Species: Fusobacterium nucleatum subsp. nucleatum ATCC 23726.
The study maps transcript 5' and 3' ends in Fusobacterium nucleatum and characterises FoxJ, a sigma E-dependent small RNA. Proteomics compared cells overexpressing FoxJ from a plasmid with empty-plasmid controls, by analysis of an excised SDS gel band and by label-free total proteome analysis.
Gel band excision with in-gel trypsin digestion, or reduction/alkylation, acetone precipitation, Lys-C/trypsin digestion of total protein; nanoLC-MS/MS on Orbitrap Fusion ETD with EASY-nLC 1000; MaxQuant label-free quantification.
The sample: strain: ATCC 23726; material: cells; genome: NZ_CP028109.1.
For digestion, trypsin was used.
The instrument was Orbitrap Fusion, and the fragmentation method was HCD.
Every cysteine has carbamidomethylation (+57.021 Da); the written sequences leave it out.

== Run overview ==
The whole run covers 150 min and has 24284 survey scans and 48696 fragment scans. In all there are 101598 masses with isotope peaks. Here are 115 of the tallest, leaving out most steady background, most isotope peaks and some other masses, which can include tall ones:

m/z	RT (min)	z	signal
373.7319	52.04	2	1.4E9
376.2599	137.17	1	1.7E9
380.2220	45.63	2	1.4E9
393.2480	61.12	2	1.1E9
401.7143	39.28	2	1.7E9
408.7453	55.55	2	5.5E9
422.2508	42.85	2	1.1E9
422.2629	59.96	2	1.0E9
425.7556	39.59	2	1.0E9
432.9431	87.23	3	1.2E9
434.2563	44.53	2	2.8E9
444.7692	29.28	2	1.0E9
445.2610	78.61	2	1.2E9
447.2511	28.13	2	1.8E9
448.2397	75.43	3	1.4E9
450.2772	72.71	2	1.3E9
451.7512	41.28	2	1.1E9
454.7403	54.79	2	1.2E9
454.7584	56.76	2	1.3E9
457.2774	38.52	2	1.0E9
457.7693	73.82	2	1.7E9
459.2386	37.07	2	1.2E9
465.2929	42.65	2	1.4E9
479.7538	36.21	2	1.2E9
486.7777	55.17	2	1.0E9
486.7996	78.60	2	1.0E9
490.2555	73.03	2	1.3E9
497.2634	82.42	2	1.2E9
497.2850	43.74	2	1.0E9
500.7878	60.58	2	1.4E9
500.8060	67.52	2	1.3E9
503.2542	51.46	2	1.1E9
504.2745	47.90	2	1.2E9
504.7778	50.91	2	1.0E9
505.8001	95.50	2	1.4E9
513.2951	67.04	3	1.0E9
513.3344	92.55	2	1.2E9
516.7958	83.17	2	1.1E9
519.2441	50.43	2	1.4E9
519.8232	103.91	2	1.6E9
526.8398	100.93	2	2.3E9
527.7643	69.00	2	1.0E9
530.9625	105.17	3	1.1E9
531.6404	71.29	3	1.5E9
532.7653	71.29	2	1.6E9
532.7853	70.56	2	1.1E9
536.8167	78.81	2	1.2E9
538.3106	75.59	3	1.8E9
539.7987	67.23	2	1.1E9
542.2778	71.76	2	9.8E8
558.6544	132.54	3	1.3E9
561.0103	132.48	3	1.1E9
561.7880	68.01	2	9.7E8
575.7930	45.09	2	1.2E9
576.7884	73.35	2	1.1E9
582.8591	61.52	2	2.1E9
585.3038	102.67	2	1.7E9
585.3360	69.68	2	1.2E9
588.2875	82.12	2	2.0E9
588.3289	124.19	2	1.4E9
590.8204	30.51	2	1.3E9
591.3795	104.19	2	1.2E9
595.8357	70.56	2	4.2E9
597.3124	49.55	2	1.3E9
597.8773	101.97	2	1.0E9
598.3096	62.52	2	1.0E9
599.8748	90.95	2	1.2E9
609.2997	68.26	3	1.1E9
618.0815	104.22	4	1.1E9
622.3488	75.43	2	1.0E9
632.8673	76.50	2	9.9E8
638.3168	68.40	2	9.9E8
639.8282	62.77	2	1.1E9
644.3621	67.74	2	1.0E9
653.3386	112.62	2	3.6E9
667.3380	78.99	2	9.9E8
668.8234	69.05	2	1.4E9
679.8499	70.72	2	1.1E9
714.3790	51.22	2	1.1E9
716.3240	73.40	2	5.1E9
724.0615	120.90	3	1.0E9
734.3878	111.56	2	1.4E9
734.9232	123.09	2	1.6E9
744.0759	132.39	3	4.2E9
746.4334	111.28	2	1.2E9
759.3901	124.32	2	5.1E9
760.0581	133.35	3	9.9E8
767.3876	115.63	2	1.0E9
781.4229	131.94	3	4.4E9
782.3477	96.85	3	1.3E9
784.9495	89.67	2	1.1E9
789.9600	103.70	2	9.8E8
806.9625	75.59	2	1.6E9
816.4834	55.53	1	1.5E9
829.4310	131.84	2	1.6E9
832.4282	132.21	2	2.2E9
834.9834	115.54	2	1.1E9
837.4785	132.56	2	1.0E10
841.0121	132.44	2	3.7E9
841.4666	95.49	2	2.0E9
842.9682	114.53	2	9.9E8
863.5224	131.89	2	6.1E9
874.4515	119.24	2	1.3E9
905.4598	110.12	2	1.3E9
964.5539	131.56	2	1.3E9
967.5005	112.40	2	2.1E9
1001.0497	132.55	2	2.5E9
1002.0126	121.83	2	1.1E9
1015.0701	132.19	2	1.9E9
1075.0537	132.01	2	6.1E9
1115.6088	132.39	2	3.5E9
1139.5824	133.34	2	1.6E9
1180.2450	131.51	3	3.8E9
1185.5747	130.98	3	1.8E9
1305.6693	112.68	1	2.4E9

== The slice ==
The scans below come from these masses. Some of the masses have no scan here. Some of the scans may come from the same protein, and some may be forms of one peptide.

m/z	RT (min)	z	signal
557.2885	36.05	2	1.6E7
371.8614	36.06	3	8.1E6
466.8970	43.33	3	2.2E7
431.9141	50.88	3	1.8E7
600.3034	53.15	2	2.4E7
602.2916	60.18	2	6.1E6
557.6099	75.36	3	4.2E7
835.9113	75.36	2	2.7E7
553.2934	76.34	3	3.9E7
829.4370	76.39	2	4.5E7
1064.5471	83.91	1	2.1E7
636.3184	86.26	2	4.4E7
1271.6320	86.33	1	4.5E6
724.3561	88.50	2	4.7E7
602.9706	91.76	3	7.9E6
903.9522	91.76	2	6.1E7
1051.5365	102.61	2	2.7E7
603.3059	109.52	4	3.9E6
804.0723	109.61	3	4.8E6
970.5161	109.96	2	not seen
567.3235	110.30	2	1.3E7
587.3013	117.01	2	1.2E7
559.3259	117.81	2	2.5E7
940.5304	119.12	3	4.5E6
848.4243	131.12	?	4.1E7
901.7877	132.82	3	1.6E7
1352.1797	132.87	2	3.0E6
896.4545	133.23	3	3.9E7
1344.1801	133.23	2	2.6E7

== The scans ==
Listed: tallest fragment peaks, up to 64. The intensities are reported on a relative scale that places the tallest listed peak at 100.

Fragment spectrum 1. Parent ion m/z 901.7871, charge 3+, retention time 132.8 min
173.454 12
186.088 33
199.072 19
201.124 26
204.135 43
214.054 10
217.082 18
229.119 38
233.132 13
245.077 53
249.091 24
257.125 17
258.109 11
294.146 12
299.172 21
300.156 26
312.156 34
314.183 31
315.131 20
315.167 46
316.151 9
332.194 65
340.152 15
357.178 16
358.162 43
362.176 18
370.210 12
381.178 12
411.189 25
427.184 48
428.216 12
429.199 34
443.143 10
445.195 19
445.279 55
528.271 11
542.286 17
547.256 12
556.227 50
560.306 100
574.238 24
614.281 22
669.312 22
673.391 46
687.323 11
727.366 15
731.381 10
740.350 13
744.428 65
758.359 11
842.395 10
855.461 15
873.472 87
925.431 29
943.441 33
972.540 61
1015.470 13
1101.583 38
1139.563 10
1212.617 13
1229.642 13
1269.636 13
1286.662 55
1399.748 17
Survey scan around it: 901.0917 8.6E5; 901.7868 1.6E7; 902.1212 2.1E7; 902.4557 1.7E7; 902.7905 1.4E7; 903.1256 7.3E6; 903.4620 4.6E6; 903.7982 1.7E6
Call: ESIDEIANALTM[Oxidation]IGQEVEAIDIQGK (99%)
Explained peaks: 560.306 [y5], 873.472 [y8], 332.194 [y3], 744.428 [y7], 972.540 [y9], 1286.662 [y12], 445.279 [y4], 245.077 [internal-DE], 556.227 [b5-H2O], 427.184 [b4-H2O], 673.391 [y6], 315.167 [y3-NH3], 358.162 [internal-IDE], 204.135 [y2], 1101.583 [y10], 229.119 [internal-ID], 429.199 [internal-DEIA], 312.156 [b3-H2O], 186.088 [internal-AN], 943.441 [b9], 314.183 [y3-H2O], 925.431 [b9-H2O], 201.124 [internal-SI], 300.156 [internal-VEA], 574.238 [b5], 249.091 [internal-TM[Oxidation]], 669.312 [b6-H2O], 299.172 [internal-IAN], 315.131 [internal-GQE], 445.195 [b4], 199.072 [b2-H2O], 217.082 [b2], 362.176 [internal-LTM[Oxidation]], 1399.748 [y13], 257.125 [internal-ANA], 357.178 [internal-QEV], 340.152 [internal-IDE-H2O], 855.461 [y8-H2O], 1269.636 [y12-NH3], 740.350 [b7-H2O], 1229.642 [y11], 1212.617 [y11-NH3], 428.216 [internal-EIAN], 370.210 [internal-IANA], 258.109 [internal-QE], 758.359 [b7], 687.323 [b6], 1139.563 [b11-H2O], 316.151 [internal-SID]

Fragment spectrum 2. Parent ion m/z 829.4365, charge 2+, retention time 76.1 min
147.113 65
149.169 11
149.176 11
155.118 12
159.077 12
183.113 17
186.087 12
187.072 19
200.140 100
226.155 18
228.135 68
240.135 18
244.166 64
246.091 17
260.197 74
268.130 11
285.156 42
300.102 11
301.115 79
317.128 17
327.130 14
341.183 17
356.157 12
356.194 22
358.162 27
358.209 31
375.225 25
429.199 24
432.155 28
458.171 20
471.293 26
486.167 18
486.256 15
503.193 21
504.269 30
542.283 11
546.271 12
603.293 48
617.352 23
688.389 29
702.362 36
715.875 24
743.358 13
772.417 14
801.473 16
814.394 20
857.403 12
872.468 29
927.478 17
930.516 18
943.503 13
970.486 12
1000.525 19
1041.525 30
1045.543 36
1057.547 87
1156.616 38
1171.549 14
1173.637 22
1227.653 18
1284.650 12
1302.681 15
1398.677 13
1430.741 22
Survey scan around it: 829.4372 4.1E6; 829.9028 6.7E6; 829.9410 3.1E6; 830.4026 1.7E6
Call: NLGAEKDELAIEDLK (99%)
Explained peaks: 200.140 [a2], 260.197 [y2], 228.135 [b2], 147.113 [y1], 285.156 [b3], 1156.616 [y10-NH3], 1045.543 [y9], 504.269 [y4], 1041.525 [b10], 688.389 [y6], 358.162 [internal-DEL], 375.225 [y3], 429.199 [internal-DELA], 715.875 [y13 2+], 617.352 [y5], 1430.741 [y13], 356.194 [b4], 1173.637 [y10], 930.516 [y8], 801.473 [y7], 1302.681 [y11], 486.256 [y4-H2O], 772.417 [y14 2+], 1398.677 [b13], 970.486 [b9], 857.403 [b8], 268.130 [b3-NH3]
Another precursor seems to contribute: DANMAVGGAGIVGGMNPK, 2+, precursor 829.90. Ions: 187.072 [b2], 244.166 [y2], 301.115 [b3], 358.209 [y3], 432.155 [b4], 503.193 [b5], 546.271 [y5], 603.293 [y6], 702.362 [y7], 872.468 [y9], 943.503 [y10], 1000.525 [y11], 1057.547 [y12], 1227.653 [y14]

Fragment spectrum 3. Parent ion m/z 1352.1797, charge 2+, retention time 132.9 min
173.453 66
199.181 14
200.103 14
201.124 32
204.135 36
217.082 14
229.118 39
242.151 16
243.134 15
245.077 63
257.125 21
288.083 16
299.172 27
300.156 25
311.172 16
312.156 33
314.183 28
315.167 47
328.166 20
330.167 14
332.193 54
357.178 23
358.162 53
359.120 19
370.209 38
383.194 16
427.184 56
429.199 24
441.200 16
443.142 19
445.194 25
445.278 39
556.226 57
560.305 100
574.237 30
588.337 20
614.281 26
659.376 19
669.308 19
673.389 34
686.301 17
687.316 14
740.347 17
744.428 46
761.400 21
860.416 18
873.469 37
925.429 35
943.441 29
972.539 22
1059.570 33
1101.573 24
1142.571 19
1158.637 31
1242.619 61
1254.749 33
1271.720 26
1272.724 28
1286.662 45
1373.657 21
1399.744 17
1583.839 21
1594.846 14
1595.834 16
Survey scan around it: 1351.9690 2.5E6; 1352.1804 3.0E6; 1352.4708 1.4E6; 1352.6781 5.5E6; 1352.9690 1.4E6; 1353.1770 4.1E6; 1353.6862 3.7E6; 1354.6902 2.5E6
The same neutral mass as scan 1, at another charge and at about the same time. Recurring here: scan 1's y5, y6, y7, y8, y9, y10, y12 and y13.
Call: ESIDEIANALTM[Oxidation]IGQEVEAIDIQGK (99%)
Explained peaks: 560.305 [y5], 245.077 [internal-DE], 556.226 [b5-H2O], 427.184 [b4-H2O], 332.193 [y3], 358.162 [internal-IDE], 315.167 [y3-NH3], 744.428 [y7], 1286.662 [y12], 229.118 [internal-ID], 445.278 [y4], 370.209 [internal-IANA], 873.469 [y8], 204.135 [y2], 925.429 [b9-H2O], 673.389 [y6], 312.156 [b3-H2O], 201.124 [internal-SI], 574.237 [b5], 943.441 [b9], 314.183 [y3-H2O], 299.172 [internal-IAN], 300.156 [internal-VEA], 445.194 [b4], 429.199 [internal-DEIA], 1101.573 [y10], 357.178 [internal-QEV], 972.539 [y9], 1583.839 [y15-CH4SO], 257.125 [internal-ANA], 669.308 [b6-H2O], 1399.744 [y13], 740.347 [b7-H2O], 242.151 [internal-IQ], 243.134 [internal-EI], 217.082 [b2], 330.167 [b3], 687.316 [b6]

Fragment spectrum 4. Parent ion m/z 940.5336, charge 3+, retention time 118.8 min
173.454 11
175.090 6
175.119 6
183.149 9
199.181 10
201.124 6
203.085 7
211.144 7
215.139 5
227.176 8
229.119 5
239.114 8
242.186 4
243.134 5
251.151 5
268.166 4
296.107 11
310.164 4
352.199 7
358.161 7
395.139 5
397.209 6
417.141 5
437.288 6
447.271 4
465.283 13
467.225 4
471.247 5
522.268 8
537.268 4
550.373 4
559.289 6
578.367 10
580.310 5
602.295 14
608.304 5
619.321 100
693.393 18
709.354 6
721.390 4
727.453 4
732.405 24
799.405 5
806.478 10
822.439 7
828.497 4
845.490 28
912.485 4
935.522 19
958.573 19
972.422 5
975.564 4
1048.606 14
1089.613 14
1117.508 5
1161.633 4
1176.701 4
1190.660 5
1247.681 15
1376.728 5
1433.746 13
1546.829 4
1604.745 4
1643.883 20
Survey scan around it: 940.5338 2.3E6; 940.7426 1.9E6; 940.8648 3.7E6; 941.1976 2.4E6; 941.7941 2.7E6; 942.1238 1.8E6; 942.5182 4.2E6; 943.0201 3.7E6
Call: ILTHLDIELKPLGEGTMLLIPPSYR (99%)
Explained peaks: 619.321 [y5], 845.490 [y7], 732.405 [y6], 1643.883 [y15], 958.573 [y8], 935.522 [b8], 693.393 [b6], 1247.681 [y11], 602.295 [y5-NH3], 1048.606 [b9], 1089.613 [y9], 465.283 [b4], 1433.746 [y13], 578.367 [b5], 199.181 [a2], 806.478 [b7], 183.149 [internal-PL-CO], 227.176 [b2], 522.268 [y4], 239.114 [internal-TH], 822.439 [y15 2+], 211.144 [internal-PL], 358.161 [internal-DIE], 352.199 [internal-LTH], 397.209 [internal-PLGE], 201.124 [internal-LD-CO], 175.119 [y1], 437.288 [a4], 1190.660 [y10], 471.247 [internal-LDIE], 243.134 [internal-IE], 1376.728 [y12], 229.119 [internal-LD], 251.151 [internal-HL], 215.139 [internal-LT], 1176.701 [b10], 310.164 [y5 2+], 550.373 [a5], 268.166 [internal-PLG], 467.225 [internal-THLD], 447.271 [b4-H2O], 1546.829 [y14], 242.186 [internal-LK]

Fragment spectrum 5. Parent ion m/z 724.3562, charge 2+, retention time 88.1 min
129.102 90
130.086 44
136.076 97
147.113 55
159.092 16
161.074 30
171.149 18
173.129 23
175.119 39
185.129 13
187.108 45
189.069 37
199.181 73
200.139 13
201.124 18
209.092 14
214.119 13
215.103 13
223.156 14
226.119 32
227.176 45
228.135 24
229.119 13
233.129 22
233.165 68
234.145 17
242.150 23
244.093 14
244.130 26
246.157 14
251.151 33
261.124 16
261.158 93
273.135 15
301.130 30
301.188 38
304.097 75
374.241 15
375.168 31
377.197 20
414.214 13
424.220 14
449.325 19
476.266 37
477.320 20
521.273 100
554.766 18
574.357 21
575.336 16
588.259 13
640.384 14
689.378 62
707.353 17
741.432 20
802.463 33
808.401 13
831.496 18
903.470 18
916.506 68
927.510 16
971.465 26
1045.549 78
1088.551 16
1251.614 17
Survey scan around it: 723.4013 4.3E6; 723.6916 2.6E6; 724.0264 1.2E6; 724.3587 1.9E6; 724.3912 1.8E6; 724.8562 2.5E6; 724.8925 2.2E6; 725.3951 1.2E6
Call: GMDVENLNVVMAR (99%)
Explained peaks: 1045.549 [y9], 304.097 [b3], 916.506 [y8], 689.378 [y6], 175.119 [y1], 189.069 [b2], 476.266 [y4], 802.463 [y7], 161.074 [a2], 377.197 [y3], 575.336 [y5], 246.157 [y2]

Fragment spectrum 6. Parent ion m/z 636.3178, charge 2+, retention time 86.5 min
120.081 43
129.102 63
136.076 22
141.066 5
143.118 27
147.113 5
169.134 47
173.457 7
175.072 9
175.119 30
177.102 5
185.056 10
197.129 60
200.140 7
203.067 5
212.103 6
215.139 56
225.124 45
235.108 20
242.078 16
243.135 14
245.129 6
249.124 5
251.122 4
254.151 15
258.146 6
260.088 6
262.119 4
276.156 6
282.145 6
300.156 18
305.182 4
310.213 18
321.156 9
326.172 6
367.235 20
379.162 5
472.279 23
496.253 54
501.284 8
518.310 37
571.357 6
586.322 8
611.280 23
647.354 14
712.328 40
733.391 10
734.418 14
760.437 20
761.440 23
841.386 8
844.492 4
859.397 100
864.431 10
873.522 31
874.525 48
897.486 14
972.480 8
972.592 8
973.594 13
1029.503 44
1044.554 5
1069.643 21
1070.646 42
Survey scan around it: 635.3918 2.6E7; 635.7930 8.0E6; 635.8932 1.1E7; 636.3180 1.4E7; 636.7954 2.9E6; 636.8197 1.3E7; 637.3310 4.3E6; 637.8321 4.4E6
Call: ELGIFTDSAYR (99%)
Explained peaks: 859.397 [y7], 215.139 [a2], 496.253 [y4], 225.124 [b2-H2O], 1029.503 [y9], 120.081 [imm F], 712.328 [y6], 175.119 [y1], 611.280 [y5], 136.076 [imm Y], 235.108 [internal-AY], 300.156 [b3], 243.135 [b2], 321.156 [y2-NH3], 972.480 [y8], 841.386 [y7-H2O], 282.145 [b3-H2O], 249.124 [internal-FT]
Another precursor seems to contribute: DSGFMFNPVEK, 2+, precursor 635.79. Ions: 147.113 [y1], 203.067 [b2], 260.088 [b3], 276.156 [y2], 472.279 [y4], 586.322 [y5], 733.391 [y6], 864.431 [y7]

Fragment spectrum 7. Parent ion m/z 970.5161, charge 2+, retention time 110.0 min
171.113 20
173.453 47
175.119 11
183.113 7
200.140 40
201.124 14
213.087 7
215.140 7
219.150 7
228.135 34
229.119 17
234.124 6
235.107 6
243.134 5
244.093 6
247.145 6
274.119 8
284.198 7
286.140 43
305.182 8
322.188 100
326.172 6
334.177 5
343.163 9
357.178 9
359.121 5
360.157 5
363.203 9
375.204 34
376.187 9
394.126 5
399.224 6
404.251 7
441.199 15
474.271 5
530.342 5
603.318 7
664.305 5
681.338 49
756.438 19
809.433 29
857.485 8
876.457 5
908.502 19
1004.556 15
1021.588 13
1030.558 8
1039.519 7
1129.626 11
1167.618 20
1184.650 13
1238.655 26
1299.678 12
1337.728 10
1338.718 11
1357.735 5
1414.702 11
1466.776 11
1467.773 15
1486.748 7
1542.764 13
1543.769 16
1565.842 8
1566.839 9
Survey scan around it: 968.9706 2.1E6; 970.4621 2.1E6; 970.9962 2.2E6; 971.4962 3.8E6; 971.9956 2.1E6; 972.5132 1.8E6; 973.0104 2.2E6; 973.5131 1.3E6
Call: NIFVEVAYFTPENIRK (99%)
Explained peaks: 200.140 [a2], 228.135 [b2], 375.204 [b3], 1238.655 [y10], 1167.618 [y9], 756.438 [y6], 1004.556 [y8], 1467.773 [y12 iso1], 1466.776 [y12], 1337.728 [y11], 376.187 [internal-FVE], 357.178 [internal-ENI], 1566.839 [y13 iso1], 857.485 [y7], 1565.842 [y13], 603.318 [b5], 530.342 [y4], 334.177 [internal-VAY], 474.271 [b4]
Another precursor seems to contribute: GLDLGADDYLVKPFDFR, 2+, precursor 970.99. Ions: 171.113 [b2], 175.119 [y1], 286.140 [b3], 322.188 [y2], 399.224 [b4], 681.338 [y5], 809.433 [y6], 908.502 [y7], 1021.588 [y8], 1184.650 [y9], 1299.678 [y10], 1414.702 [y11], 1542.764 [y13]

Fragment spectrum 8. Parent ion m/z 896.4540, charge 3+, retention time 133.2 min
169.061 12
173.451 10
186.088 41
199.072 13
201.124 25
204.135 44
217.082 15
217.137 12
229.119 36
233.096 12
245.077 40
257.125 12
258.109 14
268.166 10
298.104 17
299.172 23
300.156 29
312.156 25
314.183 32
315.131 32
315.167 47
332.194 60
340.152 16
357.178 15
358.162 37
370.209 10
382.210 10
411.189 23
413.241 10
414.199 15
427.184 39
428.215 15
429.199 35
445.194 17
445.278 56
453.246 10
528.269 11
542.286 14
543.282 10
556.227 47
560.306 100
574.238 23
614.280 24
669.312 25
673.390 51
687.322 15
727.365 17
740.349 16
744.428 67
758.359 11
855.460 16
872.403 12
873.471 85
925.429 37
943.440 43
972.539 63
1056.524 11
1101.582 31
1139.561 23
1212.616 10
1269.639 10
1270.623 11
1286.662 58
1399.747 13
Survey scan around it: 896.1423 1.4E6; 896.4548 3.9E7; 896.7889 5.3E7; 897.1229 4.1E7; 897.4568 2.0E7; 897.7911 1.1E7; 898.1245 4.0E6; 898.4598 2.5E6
Against scan 1, the neutral mass is about 16.00 Da lighter. Recurring here: that scan's y5, y6, y7, y8, y9, y10, y12 and y13.
Call: ESIDEIANALTMIGQEVEAIDIQGK (99%)
Explained peaks: 560.306 [y5], 873.471 [y8], 744.428 [y7], 972.539 [y9], 332.194 [y3], 1286.662 [y12], 445.278 [y4], 673.390 [y6], 556.227 [b5-H2O], 315.167 [y3-NH3], 204.135 [y2], 943.440 [b9], 186.088 [internal-AN], 245.077 [internal-DE], 427.184 [b4-H2O], 925.429 [b9-H2O], 358.162 [internal-IDE], 229.119 [internal-ID], 429.199 [internal-DEIA], 314.183 [y3-H2O], 315.131 [internal-GQE], 1101.582 [y10], 300.156 [internal-VEA], 201.124 [internal-SI], 669.312 [b6-H2O], 312.156 [b3-H2O], 299.172 [internal-IAN], 1139.561 [b11-H2O], 574.238 [b5], 445.194 [b4], 340.152 [internal-IDE-H2O], 855.460 [y8-H2O], 740.349 [b7-H2O], 428.215 [internal-EIAN], 687.322 [b6], 414.199 [internal-GQEV], 217.082 [b2], 357.178 [internal-QEV], 258.109 [internal-QE], 199.072 [b2-H2O], 1399.747 [y13], 257.125 [internal-ANA], 872.403 [b8], 233.096 [internal-TM], 758.359 [b7], 1056.524 [b10], 413.241 [internal-VEAI], 543.282 [y5-NH3], 370.209 [internal-IANA], 1269.639 [y12-NH3], 1212.616 [y11-NH3]

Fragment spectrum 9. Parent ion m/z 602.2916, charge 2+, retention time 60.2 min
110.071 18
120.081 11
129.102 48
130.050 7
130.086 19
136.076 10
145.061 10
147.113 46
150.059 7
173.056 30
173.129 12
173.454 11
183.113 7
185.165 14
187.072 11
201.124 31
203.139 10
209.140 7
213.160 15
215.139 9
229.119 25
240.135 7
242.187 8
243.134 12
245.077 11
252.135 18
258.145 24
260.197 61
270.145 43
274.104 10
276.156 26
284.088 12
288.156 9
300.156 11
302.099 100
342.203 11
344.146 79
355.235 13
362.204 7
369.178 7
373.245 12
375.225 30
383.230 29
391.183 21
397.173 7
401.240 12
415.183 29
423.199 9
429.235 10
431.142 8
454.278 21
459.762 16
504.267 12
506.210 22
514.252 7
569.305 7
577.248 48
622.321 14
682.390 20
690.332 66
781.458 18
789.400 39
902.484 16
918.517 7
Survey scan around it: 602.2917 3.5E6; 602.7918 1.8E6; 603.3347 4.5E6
Call: N[Deamidated]GELVIADDEK (99%)
Explained peaks: 302.099 [b3], 690.332 [y6], 129.102 [y1-H2O], 577.248 [y5], 147.113 [y1], 789.400 [y7], 173.056 [b2], 415.183 [b4], 276.156 [y2], 258.145 [y2-H2O], 506.210 [y4], 391.183 [y3], 130.086 [y1-NH3], 902.484 [y8], 213.160 [internal-LV], 185.165 [internal-LV-CO], 284.088 [b3-H2O], 243.134 [internal-EL], 300.156 [internal-GEL], 342.203 [internal-ELV], 187.072 [internal-GE], 245.077 [internal-DE], 274.104 [a3], 145.061 [a2], 215.139 [internal-EL-CO], 431.142 [internal-ADDE], 514.252 [b5], 397.173 [b4-H2O]

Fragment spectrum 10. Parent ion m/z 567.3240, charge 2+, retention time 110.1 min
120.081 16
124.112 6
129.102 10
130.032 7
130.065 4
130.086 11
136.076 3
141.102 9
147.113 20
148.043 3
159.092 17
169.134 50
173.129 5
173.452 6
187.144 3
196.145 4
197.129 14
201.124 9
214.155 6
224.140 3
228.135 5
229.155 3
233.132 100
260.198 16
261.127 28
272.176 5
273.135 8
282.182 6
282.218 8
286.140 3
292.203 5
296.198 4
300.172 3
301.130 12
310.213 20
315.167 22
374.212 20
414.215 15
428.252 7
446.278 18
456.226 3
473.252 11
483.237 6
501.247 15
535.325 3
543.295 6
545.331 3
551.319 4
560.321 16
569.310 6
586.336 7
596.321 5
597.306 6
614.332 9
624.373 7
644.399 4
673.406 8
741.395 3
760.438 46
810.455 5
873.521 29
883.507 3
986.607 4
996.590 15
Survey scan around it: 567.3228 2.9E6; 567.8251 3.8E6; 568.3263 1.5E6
Call: M[Oxidation]LISLNWLK (99%)
Explained peaks: 233.132 [a2], 760.438 [y6], 873.521 [y7], 261.127 [b2], 315.167 [internal-SLN], 374.212 [b3], 310.213 [b3-CH4SO], 147.113 [y1], 446.278 [y3], 159.092 [imm W], 560.321 [y4], 260.198 [y2], 501.247 [internal-SLNW], 414.215 [internal-LNW], 197.129 [b2-CH4SO], 301.130 [internal-NW], 130.086 [y1-NH3], 129.102 [y1-H2O], 201.124 [internal-IS], 673.406 [y5], 273.135 [internal-NW-CO], 624.373 [b6-CH4SO], 428.252 [internal-ISLN], 543.295 [y4-NH3], 228.135 [internal-LN], 272.176 [internal-WL-CO], 810.455 [b7-CH4SO], 173.129 [internal-IS-CO], 986.607 [y8], 535.325 [p-CH4SO 2+], 300.172 [internal-WL]

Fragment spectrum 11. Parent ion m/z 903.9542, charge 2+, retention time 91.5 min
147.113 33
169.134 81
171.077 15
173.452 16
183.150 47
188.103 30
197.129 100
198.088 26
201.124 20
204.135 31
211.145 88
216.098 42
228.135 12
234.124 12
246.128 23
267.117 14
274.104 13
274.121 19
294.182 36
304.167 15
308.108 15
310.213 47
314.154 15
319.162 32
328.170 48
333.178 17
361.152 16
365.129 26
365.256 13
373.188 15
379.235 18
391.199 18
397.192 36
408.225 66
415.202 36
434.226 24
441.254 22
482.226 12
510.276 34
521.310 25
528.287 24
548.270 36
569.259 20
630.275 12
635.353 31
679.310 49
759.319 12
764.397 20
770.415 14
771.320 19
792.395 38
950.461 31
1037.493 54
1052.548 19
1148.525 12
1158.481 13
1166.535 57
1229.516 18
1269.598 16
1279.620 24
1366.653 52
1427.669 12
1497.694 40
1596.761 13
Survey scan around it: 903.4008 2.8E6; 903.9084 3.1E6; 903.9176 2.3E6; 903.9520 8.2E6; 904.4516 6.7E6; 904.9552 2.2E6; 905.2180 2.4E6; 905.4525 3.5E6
Call: IPVMSIESGEENINFK (99%)
Explained peaks: 197.129 [internal-PV], 211.145 [b2], 169.134 [internal-PV-CO], 408.225 [y3], 1166.535 [y10], 1037.493 [y9], 1366.653 [y12], 328.170 [internal-PVM], 183.150 [a2], 310.213 [b3], 1497.694 [y13], 415.202 [internal-PVMS], 294.182 [y2], 510.276 [b5-H2O], 147.113 [y1], 950.461 [y8], 635.353 [y5], 521.310 [y4], 528.287 [b5], 1279.620 [y11], 441.254 [b4], 201.124 [internal-SI], 764.397 [y6], 391.199 [y3-NH3], 770.415 [b7], 274.104 [internal-ESG], 1596.761 [y14], 228.135 [internal-NI], 1148.525 [y10-H2O]
Another precursor seems to contribute: NTYGTGCFLLMNTGEK, 2+, precursor 903.41. Ions: 216.098 [b2], 333.178 [y3], 434.226 [y4], 548.270 [y5], 679.310 [y6], 792.395 [y7], 1052.548 [y9], 1269.598 [y11], 1427.669 [y13]

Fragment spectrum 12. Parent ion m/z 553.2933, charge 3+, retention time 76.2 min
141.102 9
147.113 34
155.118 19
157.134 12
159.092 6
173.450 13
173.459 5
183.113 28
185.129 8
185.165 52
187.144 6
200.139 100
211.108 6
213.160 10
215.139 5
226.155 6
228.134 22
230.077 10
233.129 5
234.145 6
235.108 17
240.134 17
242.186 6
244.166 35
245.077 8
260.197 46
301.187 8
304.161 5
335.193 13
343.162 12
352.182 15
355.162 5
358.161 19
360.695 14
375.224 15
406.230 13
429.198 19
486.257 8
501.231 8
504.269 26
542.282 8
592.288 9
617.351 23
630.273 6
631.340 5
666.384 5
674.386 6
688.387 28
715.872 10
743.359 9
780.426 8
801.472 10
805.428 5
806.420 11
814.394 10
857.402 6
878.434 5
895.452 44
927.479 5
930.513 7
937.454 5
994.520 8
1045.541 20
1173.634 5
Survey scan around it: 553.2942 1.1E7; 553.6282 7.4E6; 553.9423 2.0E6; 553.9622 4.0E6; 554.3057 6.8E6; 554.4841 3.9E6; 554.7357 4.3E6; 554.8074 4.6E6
Same neutral mass as scan 2, at another charge and at about the same time. Shared peaks include scan 2's y4, y5, y6, y7, y8, y9, y10 and y13 2+.
Call: NLGAEKDELAIEDLK (99%)
Explained peaks: 200.139 [a2], 260.197 [y2], 147.113 [y1], 688.387 [y6], 504.269 [y4], 617.351 [y5], 228.134 [b2], 1045.541 [y9], 429.198 [internal-DELA], 358.161 [internal-DEL], 375.224 [y3], 157.134 [internal-LA-CO], 715.872 [y13 2+], 801.472 [y7], 185.129 [internal-LA], 486.257 [y4-H2O], 245.077 [internal-DE], 930.513 [y8], 857.402 [b8], 211.108 [b2-NH3], 242.186 [y2-H2O], 1173.634 [y10]

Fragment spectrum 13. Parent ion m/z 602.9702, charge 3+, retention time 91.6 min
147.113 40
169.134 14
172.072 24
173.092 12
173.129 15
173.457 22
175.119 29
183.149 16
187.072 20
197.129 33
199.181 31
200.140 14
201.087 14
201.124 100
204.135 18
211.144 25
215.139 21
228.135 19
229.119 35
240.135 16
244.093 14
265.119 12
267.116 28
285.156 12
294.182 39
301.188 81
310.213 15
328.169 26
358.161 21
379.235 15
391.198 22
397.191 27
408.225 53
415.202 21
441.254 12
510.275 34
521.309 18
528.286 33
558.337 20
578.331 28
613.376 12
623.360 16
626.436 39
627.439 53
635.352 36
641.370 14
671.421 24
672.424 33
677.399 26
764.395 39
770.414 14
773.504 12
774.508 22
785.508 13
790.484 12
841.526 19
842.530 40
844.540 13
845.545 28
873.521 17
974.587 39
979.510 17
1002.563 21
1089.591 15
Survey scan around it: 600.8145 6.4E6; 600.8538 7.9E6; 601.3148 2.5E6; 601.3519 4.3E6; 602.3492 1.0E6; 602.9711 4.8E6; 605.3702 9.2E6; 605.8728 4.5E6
Same neutral mass as scan 11, at another charge and at about the same time. Shared peaks include that scan's b5, b7, y1, y2, y3, y4, y5 and y6.
Call: IPVMSIESGEENINFK (99%)
Explained peaks: 408.225 [y3], 147.113 [y1], 294.182 [y2], 764.395 [y6], 635.352 [y5], 510.275 [b5-H2O], 528.286 [b5], 328.169 [internal-PVM], 211.144 [b2], 391.198 [y3-NH3], 415.202 [internal-PVMS], 521.309 [y4], 183.149 [a2], 623.360 [b6-H2O], 310.213 [b3], 641.370 [b6], 770.414 [b7], 441.254 [b4], 613.376 [a6]

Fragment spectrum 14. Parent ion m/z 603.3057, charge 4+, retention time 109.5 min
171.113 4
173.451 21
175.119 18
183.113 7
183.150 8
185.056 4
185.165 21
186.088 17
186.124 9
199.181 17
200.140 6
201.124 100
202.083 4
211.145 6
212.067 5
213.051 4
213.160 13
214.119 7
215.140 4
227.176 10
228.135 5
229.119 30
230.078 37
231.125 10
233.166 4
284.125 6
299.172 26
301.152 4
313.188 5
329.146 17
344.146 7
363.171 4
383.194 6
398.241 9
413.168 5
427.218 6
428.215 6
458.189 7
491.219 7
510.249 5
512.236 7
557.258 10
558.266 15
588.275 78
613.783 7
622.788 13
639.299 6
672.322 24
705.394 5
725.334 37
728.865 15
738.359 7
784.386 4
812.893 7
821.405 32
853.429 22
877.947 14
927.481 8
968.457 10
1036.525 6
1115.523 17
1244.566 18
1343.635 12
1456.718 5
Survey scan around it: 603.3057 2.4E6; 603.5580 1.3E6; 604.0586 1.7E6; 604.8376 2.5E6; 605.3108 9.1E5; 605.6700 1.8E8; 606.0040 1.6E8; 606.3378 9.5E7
Call: DLDNVVIGQIVEFDKHPNSDR (99%)
Explained peaks: 201.124 [a2], 588.275 [y5], 725.334 [y6], 230.078 [internal-DN], 821.405 [y14 2+], 229.119 [b2], 299.172 [internal-IGQ], 672.322 [y11 2+], 853.429 [y7], 185.165 [internal-VI-CO], 1244.566 [y10], 175.119 [y1], 186.088 [internal-GQ], 329.146 [internal-DNV], 1115.523 [y9], 728.865 [y12 2+], 558.266 [y9 2+], 877.947 [y15 2+], 622.788 [y10 2+], 213.160 [internal-VI], 1343.635 [y11], 557.258 [b5], 968.457 [y8], 186.124 [internal-NV-CO], 398.241 [internal-VIGQ], 927.481 [y16 2+], 344.146 [b3], 613.783 [y10-H2O 2+], 491.219 [y4], 458.189 [b4], 214.119 [internal-NV], 812.893 [y14-NH3 2+], 428.215 [internal-DNVV], 427.218 [y7 2+], 639.299 [b6-NH3], 1456.718 [y12], 313.188 [internal-NVV], 171.113 [internal-IG], 363.171 [y6 2+], 202.083 [internal-NS], 784.386 [y13-NH3 2+]

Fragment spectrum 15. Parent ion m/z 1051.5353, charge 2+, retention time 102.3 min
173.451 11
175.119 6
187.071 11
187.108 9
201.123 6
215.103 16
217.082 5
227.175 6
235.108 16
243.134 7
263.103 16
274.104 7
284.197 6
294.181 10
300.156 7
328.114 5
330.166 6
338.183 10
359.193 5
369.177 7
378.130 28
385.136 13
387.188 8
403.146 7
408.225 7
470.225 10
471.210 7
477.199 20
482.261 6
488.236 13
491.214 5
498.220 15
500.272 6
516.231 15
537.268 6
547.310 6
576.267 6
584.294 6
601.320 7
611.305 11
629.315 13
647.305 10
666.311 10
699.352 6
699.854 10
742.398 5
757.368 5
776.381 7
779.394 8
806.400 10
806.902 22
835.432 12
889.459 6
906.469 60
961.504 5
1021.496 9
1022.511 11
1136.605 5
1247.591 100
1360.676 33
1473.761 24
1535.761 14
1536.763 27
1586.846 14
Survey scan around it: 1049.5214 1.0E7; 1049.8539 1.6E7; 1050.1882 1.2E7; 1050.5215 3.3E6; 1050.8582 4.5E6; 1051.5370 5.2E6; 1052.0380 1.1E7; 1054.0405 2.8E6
Call: ESEGIIILPEDAPIGTEYR (99%)
Explained peaks: 1247.591 [y11], 906.469 [y8], 1360.676 [y12], 1473.761 [y13], 498.220 [b5-H2O], 516.231 [b5], 1586.846 [y14], 488.236 [a5], 385.136 [b4-H2O], 629.315 [b6], 835.432 [y7], 187.071 [internal-EG], 611.305 [b6-H2O], 338.183 [y2], 1021.496 [y9], 387.188 [internal-SEGI], 403.146 [b4], 274.104 [internal-SEG], 601.320 [a6], 300.156 [internal-EGI], 227.175 [internal-II], 284.197 [internal-GII], 175.119 [y1], 742.398 [b7], 217.082 [b2], 328.114 [b3-H2O]

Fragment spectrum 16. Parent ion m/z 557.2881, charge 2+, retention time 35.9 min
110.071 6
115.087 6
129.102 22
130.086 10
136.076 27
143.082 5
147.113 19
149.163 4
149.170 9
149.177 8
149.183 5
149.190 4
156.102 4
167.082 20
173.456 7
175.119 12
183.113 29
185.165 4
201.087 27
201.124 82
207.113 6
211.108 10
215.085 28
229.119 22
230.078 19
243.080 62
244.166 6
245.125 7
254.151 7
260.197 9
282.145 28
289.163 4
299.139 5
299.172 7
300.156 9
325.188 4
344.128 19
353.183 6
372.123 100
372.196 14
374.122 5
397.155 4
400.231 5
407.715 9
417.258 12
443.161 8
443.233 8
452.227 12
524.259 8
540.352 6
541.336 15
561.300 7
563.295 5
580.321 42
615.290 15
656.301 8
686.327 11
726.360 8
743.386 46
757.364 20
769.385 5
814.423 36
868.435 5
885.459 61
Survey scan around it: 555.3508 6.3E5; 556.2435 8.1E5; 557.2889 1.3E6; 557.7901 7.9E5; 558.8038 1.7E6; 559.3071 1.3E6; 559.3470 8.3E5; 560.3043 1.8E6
Call: EVAAYYNRK (99%)
Explained peaks: 201.124 [a2], 885.459 [y7], 743.386 [y5], 580.321 [y4], 814.423 [y6], 282.145 [b3-H2O], 136.076 [imm Y], 229.119 [b2], 129.102 [y1-H2O], 147.113 [y1], 372.196 [y5 2+], 417.258 [y3], 211.108 [b2-H2O], 130.086 [y1-NH3], 407.715 [y6 2+], 300.156 [b3], 443.233 [y7 2+], 726.360 [y5-NH3], 353.183 [b4-H2O], 115.087 [internal-AA-CO], 868.435 [y7-NH3], 143.082 [internal-AA], 563.295 [y4-NH3], 400.231 [y3-NH3]

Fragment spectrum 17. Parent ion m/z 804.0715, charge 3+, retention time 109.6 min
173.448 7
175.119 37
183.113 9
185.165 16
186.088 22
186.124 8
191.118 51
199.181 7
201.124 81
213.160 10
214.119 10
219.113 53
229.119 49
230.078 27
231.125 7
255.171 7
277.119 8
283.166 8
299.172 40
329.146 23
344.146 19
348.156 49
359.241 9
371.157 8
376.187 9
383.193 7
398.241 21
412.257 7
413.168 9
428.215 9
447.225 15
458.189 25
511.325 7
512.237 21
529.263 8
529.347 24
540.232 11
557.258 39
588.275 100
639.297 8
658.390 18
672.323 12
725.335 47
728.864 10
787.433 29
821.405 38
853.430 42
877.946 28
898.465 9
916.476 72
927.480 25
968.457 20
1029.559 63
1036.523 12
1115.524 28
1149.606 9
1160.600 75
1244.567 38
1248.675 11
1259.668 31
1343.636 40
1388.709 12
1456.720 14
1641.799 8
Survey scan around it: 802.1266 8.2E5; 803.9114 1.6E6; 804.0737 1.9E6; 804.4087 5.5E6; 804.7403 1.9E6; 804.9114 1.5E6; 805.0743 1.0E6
Same neutral mass as scan 14, in a different charge state and at about the same time. Shared peaks include that scan's y10, y11, y11 2+, y12, y12 2+, y14 2+, y15 2+ and y16 2+.
Call: DLDNVVIGQIVEFDKHPNSDR (99%)
Explained peaks: 588.275 [y5], 201.124 [a2], 229.119 [b2], 725.335 [y6], 853.430 [y7], 1343.636 [y11], 299.172 [internal-IGQ], 557.258 [b5], 1244.567 [y10], 821.405 [y14 2+], 175.119 [y1], 877.946 [y15 2+], 1115.524 [y9], 230.078 [internal-DN], 458.189 [b4], 927.480 [y16 2+], 329.146 [internal-DNV], 186.088 [internal-GQ], 398.241 [internal-VIGQ], 968.457 [y8], 344.146 [b3], 185.165 [internal-VI-CO], 1456.720 [y12], 672.323 [y11 2+], 540.232 [b5-NH3], 728.864 [y12 2+], 213.160 [internal-VI], 214.119 [internal-NV], 376.187 [internal-VEF], 428.215 [internal-DNVV], 1641.799 [y14], 186.124 [internal-NV-CO], 639.297 [b6-NH3], 277.119 [internal-EF], 529.263 [a5], 412.257 [internal-IGQI]

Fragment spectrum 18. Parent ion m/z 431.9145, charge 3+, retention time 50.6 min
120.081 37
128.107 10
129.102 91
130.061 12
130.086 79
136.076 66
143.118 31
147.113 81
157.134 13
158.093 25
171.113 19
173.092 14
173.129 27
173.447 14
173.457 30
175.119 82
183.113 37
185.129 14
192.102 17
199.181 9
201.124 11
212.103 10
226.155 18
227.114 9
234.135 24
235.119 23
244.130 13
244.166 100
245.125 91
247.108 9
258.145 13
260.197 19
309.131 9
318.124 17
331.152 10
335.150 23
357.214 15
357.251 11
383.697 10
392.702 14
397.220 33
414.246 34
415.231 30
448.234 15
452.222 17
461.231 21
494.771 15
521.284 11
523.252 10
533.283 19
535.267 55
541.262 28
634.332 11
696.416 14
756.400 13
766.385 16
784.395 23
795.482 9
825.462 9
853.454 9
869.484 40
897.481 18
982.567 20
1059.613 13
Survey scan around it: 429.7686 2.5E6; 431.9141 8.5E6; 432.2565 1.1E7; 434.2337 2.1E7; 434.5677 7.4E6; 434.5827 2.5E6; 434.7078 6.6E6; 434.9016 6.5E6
Call: HPNSDRLTLLK (90%)
Explained peaks: 129.102 [y1-H2O], 147.113 [y1], 130.086 [y1-NH3], 235.119 [b2], 461.231 [b8 2+], 260.197 [y2], 452.222 [b8-H2O 2+], 1059.613 [y9], 331.152 [b3-H2O]

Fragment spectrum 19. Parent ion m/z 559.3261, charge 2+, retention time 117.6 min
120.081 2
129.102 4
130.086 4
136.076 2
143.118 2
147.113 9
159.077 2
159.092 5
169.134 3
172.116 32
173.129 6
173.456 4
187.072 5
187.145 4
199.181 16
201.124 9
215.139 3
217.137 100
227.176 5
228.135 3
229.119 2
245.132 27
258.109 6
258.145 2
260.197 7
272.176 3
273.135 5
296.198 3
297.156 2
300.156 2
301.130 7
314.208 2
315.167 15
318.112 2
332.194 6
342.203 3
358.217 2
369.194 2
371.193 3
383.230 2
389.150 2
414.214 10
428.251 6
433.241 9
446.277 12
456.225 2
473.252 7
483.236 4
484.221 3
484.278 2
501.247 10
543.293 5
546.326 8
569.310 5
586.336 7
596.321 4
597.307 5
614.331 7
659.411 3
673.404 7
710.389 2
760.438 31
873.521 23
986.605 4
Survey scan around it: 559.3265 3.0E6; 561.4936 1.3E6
Against scan 10, this peptide measures about 16.00 Da lighter. Recurring here: that scan's y1, y2, y3, y5, y6, y7 and y8. Shifted by that mass: scan 10's b2 to 245.132, b3 to 358.217.
Call: MLISLNWLK (99%)
Explained peaks: 217.137 [a2], 760.438 [y6], 245.132 [b2], 873.521 [y7], 199.181 [internal-LI-CO], 315.167 [internal-SLN], 446.277 [y3], 501.247 [internal-SLNW], 414.214 [internal-LNW], 201.124 [internal-IS], 147.113 [y1], 673.404 [y5], 301.130 [internal-NW], 260.197 [y2], 428.251 [internal-ISLN], 173.129 [internal-IS-CO], 227.176 [internal-LI], 273.135 [internal-NW-CO], 159.092 [imm W], 543.293 [y4-NH3], 129.102 [y1-H2O], 130.086 [y1-NH3], 986.605 [y8], 228.135 [internal-LN], 296.198 [internal-LIS-H2O], 314.208 [internal-LIS], 297.156 [internal-SLN-H2O], 358.217 [b3]

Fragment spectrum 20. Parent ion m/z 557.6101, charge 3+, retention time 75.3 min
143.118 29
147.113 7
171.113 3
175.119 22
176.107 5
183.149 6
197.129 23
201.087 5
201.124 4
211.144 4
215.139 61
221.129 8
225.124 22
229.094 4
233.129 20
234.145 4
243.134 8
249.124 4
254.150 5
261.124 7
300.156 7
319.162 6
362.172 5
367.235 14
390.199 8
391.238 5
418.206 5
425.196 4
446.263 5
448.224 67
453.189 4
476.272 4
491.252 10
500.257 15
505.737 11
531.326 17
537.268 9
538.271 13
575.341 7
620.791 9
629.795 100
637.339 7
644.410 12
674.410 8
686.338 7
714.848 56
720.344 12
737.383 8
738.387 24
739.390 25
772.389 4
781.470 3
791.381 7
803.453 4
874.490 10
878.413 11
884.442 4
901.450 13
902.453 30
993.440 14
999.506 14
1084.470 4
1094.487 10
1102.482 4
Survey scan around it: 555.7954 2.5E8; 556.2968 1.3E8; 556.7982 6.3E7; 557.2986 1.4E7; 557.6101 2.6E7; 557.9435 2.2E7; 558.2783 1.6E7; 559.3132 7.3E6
Against scan 6, this peptide measures about 399.19 Da heavier. Recurring here: that scan's b2, b3 and y1.
Call: ELGIFTDSAYRNER (99%)
Explained peaks: 629.795 [y10 2+], 448.224 [y7 2+], 215.139 [a2], 714.848 [y12 2+], 143.118 [internal-LG-CO], 175.119 [y1], 225.124 [b2-H2O], 993.440 [y8-NH3], 720.344 [y5-NH3], 505.737 [y8 2+], 878.413 [y7-NH3], 1094.487 [y9-NH3], 620.791 [y10-H2O 2+], 221.129 [internal-FT-CO], 243.134 [b2], 686.338 [y11 2+], 300.156 [b3], 791.381 [y6-NH3], 418.206 [y3], 249.124 [internal-FT], 171.113 [internal-LG]

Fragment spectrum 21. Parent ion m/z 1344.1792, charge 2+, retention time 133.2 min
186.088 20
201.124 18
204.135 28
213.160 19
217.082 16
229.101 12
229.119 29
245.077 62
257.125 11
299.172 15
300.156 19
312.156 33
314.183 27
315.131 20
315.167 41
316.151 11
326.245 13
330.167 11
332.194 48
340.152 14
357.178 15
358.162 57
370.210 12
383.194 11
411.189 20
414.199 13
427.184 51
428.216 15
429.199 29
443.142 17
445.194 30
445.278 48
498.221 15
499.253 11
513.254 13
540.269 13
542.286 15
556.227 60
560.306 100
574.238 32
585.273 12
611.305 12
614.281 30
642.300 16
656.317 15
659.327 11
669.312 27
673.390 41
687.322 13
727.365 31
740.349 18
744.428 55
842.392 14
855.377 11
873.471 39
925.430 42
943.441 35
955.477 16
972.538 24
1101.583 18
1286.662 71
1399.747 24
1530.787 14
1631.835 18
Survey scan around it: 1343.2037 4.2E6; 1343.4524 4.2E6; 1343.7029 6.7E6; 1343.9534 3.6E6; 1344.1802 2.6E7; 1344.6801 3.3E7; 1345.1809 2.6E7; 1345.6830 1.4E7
The same neutral mass as scan 8, in a different charge state and at about the same time. The peaks in common include that scan's y5, y6, y7, y8, y9, y10, y12 and y13.
Call: ESIDEIANALTMIGQEVEAIDIQGK (99%)
Explained peaks: 560.306 [y5], 1286.662 [y12], 245.077 [internal-DE], 556.227 [b5-H2O], 358.162 [internal-IDE], 744.428 [y7], 427.184 [b4-H2O], 332.194 [y3], 445.278 [y4], 925.430 [b9-H2O], 315.167 [y3-NH3], 673.390 [y6], 873.471 [y8], 943.441 [b9], 312.156 [b3-H2O], 574.238 [b5], 445.194 [b4], 229.119 [internal-ID], 429.199 [internal-DEIA], 204.135 [y2], 669.312 [b6-H2O], 314.183 [y3-H2O], 972.538 [y9], 1399.747 [y13], 186.088 [internal-AN], 315.131 [internal-GQE], 300.156 [internal-VEA], 201.124 [internal-SI], 1631.835 [y15], 1101.583 [y10], 740.349 [b7-H2O], 217.082 [b2], 428.216 [internal-EIAN], 357.178 [internal-QEV], 299.172 [internal-IAN], 340.152 [internal-IDE-H2O], 1530.787 [y14], 414.199 [internal-GQEV], 687.322 [b6], 370.210 [internal-IANA], 330.167 [b3], 855.377 [b8-NH3], 257.125 [internal-ANA], 316.151 [internal-SID], 659.327 [a6]

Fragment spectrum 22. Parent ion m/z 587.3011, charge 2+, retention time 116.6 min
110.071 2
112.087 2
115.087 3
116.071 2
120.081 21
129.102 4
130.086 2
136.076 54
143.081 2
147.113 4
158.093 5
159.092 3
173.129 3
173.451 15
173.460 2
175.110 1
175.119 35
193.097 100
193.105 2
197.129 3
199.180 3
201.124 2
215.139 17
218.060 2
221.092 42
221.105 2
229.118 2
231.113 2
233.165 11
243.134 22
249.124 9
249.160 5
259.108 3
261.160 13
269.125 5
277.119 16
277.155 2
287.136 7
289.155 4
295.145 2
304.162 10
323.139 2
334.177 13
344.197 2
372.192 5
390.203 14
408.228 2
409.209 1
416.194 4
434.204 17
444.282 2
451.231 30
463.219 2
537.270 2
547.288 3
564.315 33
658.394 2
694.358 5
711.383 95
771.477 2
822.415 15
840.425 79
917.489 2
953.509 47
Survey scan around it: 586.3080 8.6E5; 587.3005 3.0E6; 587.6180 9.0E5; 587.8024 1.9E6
Call: GYLEFLFER (99%)
Explained peaks: 193.097 [a2], 711.383 [y5], 840.425 [y6], 136.076 [imm Y], 953.509 [y7], 221.092 [b2], 175.119 [y1], 564.315 [y4], 451.231 [y3], 243.134 [internal-LE], 120.081 [imm F], 215.139 [internal-LE-CO], 434.204 [y3-NH3], 277.119 [internal-EF], 822.415 [y6-H2O], 390.203 [internal-LEF], 261.160 [internal-FL], 334.177 [b3], 233.165 [internal-FL-CO], 304.162 [y2], 249.124 [internal-EF-CO], 287.136 [y2-NH3], 694.358 [y5-NH3], 249.160 [internal-YL-CO], 372.192 [internal-LEF-H2O], 158.093 [y1-NH3], 547.288 [y4-NH3], 259.108 [internal-EF-H2O], 537.270 [internal-EFLF], 277.155 [internal-YL], 463.219 [b4], 408.228 [internal-FLF], 112.087 [imm R-NH3]

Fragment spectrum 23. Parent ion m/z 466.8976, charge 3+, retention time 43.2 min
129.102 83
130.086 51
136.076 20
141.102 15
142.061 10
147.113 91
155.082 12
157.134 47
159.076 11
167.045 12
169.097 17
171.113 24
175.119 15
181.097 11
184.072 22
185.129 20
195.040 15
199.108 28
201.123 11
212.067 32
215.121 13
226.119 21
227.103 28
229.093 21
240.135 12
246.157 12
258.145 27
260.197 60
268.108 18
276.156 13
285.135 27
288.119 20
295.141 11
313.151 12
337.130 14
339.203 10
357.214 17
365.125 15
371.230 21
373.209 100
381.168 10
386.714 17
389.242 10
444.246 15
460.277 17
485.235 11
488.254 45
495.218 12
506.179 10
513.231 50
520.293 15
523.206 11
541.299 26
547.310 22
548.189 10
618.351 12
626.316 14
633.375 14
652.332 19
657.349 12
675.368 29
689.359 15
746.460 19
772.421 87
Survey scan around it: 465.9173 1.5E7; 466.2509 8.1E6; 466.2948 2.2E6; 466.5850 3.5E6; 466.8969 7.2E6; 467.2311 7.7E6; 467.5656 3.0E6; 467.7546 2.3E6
Call: NNNFHPGASAEIK (99%)
Explained peaks: 147.113 [y1], 772.421 [y8], 129.102 [y1-H2O], 260.197 [y2], 130.086 [y1-NH3], 513.231 [internal-PGASAE], 212.067 [b2-NH3], 675.368 [y7], 547.310 [y5], 371.230 [y3-H2O], 226.119 [internal-PGA], 229.093 [b2], 288.119 [internal-SAE], 386.714 [y8 2+], 460.277 [y4], 618.351 [y6], 313.151 [internal-PGAS], 389.242 [y3]
Another precursor seems to contribute: KEVMPAPTPAPEK, 3+, precursor 465.58. Ions: 258.145 [b2], 276.156 [y2], 357.214 [b3], 373.209 [y3], 444.246 [y4], 488.254 [b4], 541.299 [y5]

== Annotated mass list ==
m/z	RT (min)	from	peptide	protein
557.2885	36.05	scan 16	EVAAYYNRK	pheT
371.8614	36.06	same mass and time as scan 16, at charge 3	EVAAYYNRK	pheT
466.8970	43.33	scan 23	NNNFHPGASAEIK	a variant or close relative of pheT
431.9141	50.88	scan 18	HPNSDRLTLLK	pheT
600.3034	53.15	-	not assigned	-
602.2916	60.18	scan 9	N[Deamidated]GELVIADDEK	pheT
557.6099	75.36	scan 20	ELGIFTDSAYRNER	pheT
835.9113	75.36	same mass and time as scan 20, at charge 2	ELGIFTDSAYRNER	pheT
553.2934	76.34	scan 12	NLGAEKDELAIEDLK	a variant or close relative of pheT
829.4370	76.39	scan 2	NLGAEKDELAIEDLK	a variant or close relative of pheT
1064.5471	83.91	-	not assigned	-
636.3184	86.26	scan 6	ELGIFTDSAYR	pheT
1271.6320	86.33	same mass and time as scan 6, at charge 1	ELGIFTDSAYR	pheT
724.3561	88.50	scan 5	GMDVENLNVVMAR	a variant or close relative of pheT
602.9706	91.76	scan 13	IPVMSIESGEENINFK	pheT
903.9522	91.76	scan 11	IPVMSIESGEENINFK	pheT
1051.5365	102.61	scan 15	ESEGIIILPEDAPIGTEYR	pheT
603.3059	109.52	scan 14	DLDNVVIGQIVEFDKHPNSDR	pheT
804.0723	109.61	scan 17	DLDNVVIGQIVEFDKHPNSDR	pheT
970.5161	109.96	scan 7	NIFVEVAYFTPENIRK	pheT
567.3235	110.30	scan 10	M[Oxidation]LISLNWLK	pheT
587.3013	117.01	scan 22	GYLEFLFER	a variant or close relative of pheT
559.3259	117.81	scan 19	MLISLNWLK	pheT
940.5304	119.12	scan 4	ILTHLDIELKPLGEGTMLLIPPSYR	pheT
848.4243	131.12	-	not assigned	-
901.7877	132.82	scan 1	ESIDEIANALTM[Oxidation]IGQEVEAIDIQGK	pheT
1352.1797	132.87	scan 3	ESIDEIANALTM[Oxidation]IGQEVEAIDIQGK	pheT
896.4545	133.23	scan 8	ESIDEIANALTMIGQEVEAIDIQGK	pheT
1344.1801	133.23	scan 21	ESIDEIANALTMIGQEVEAIDIQGK	pheT

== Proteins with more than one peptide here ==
- Scans 1, 2, 3, 4, 5, 6, 7, 8, 9, 10, 11, 12, 13, 14, 15, 16, 17, 18, 19, 20, 21, 22 and 23: 16 peptides of Phenylalanine--tRNA ligase beta subunit (pheT, Q8RHB5) or of its close relatives.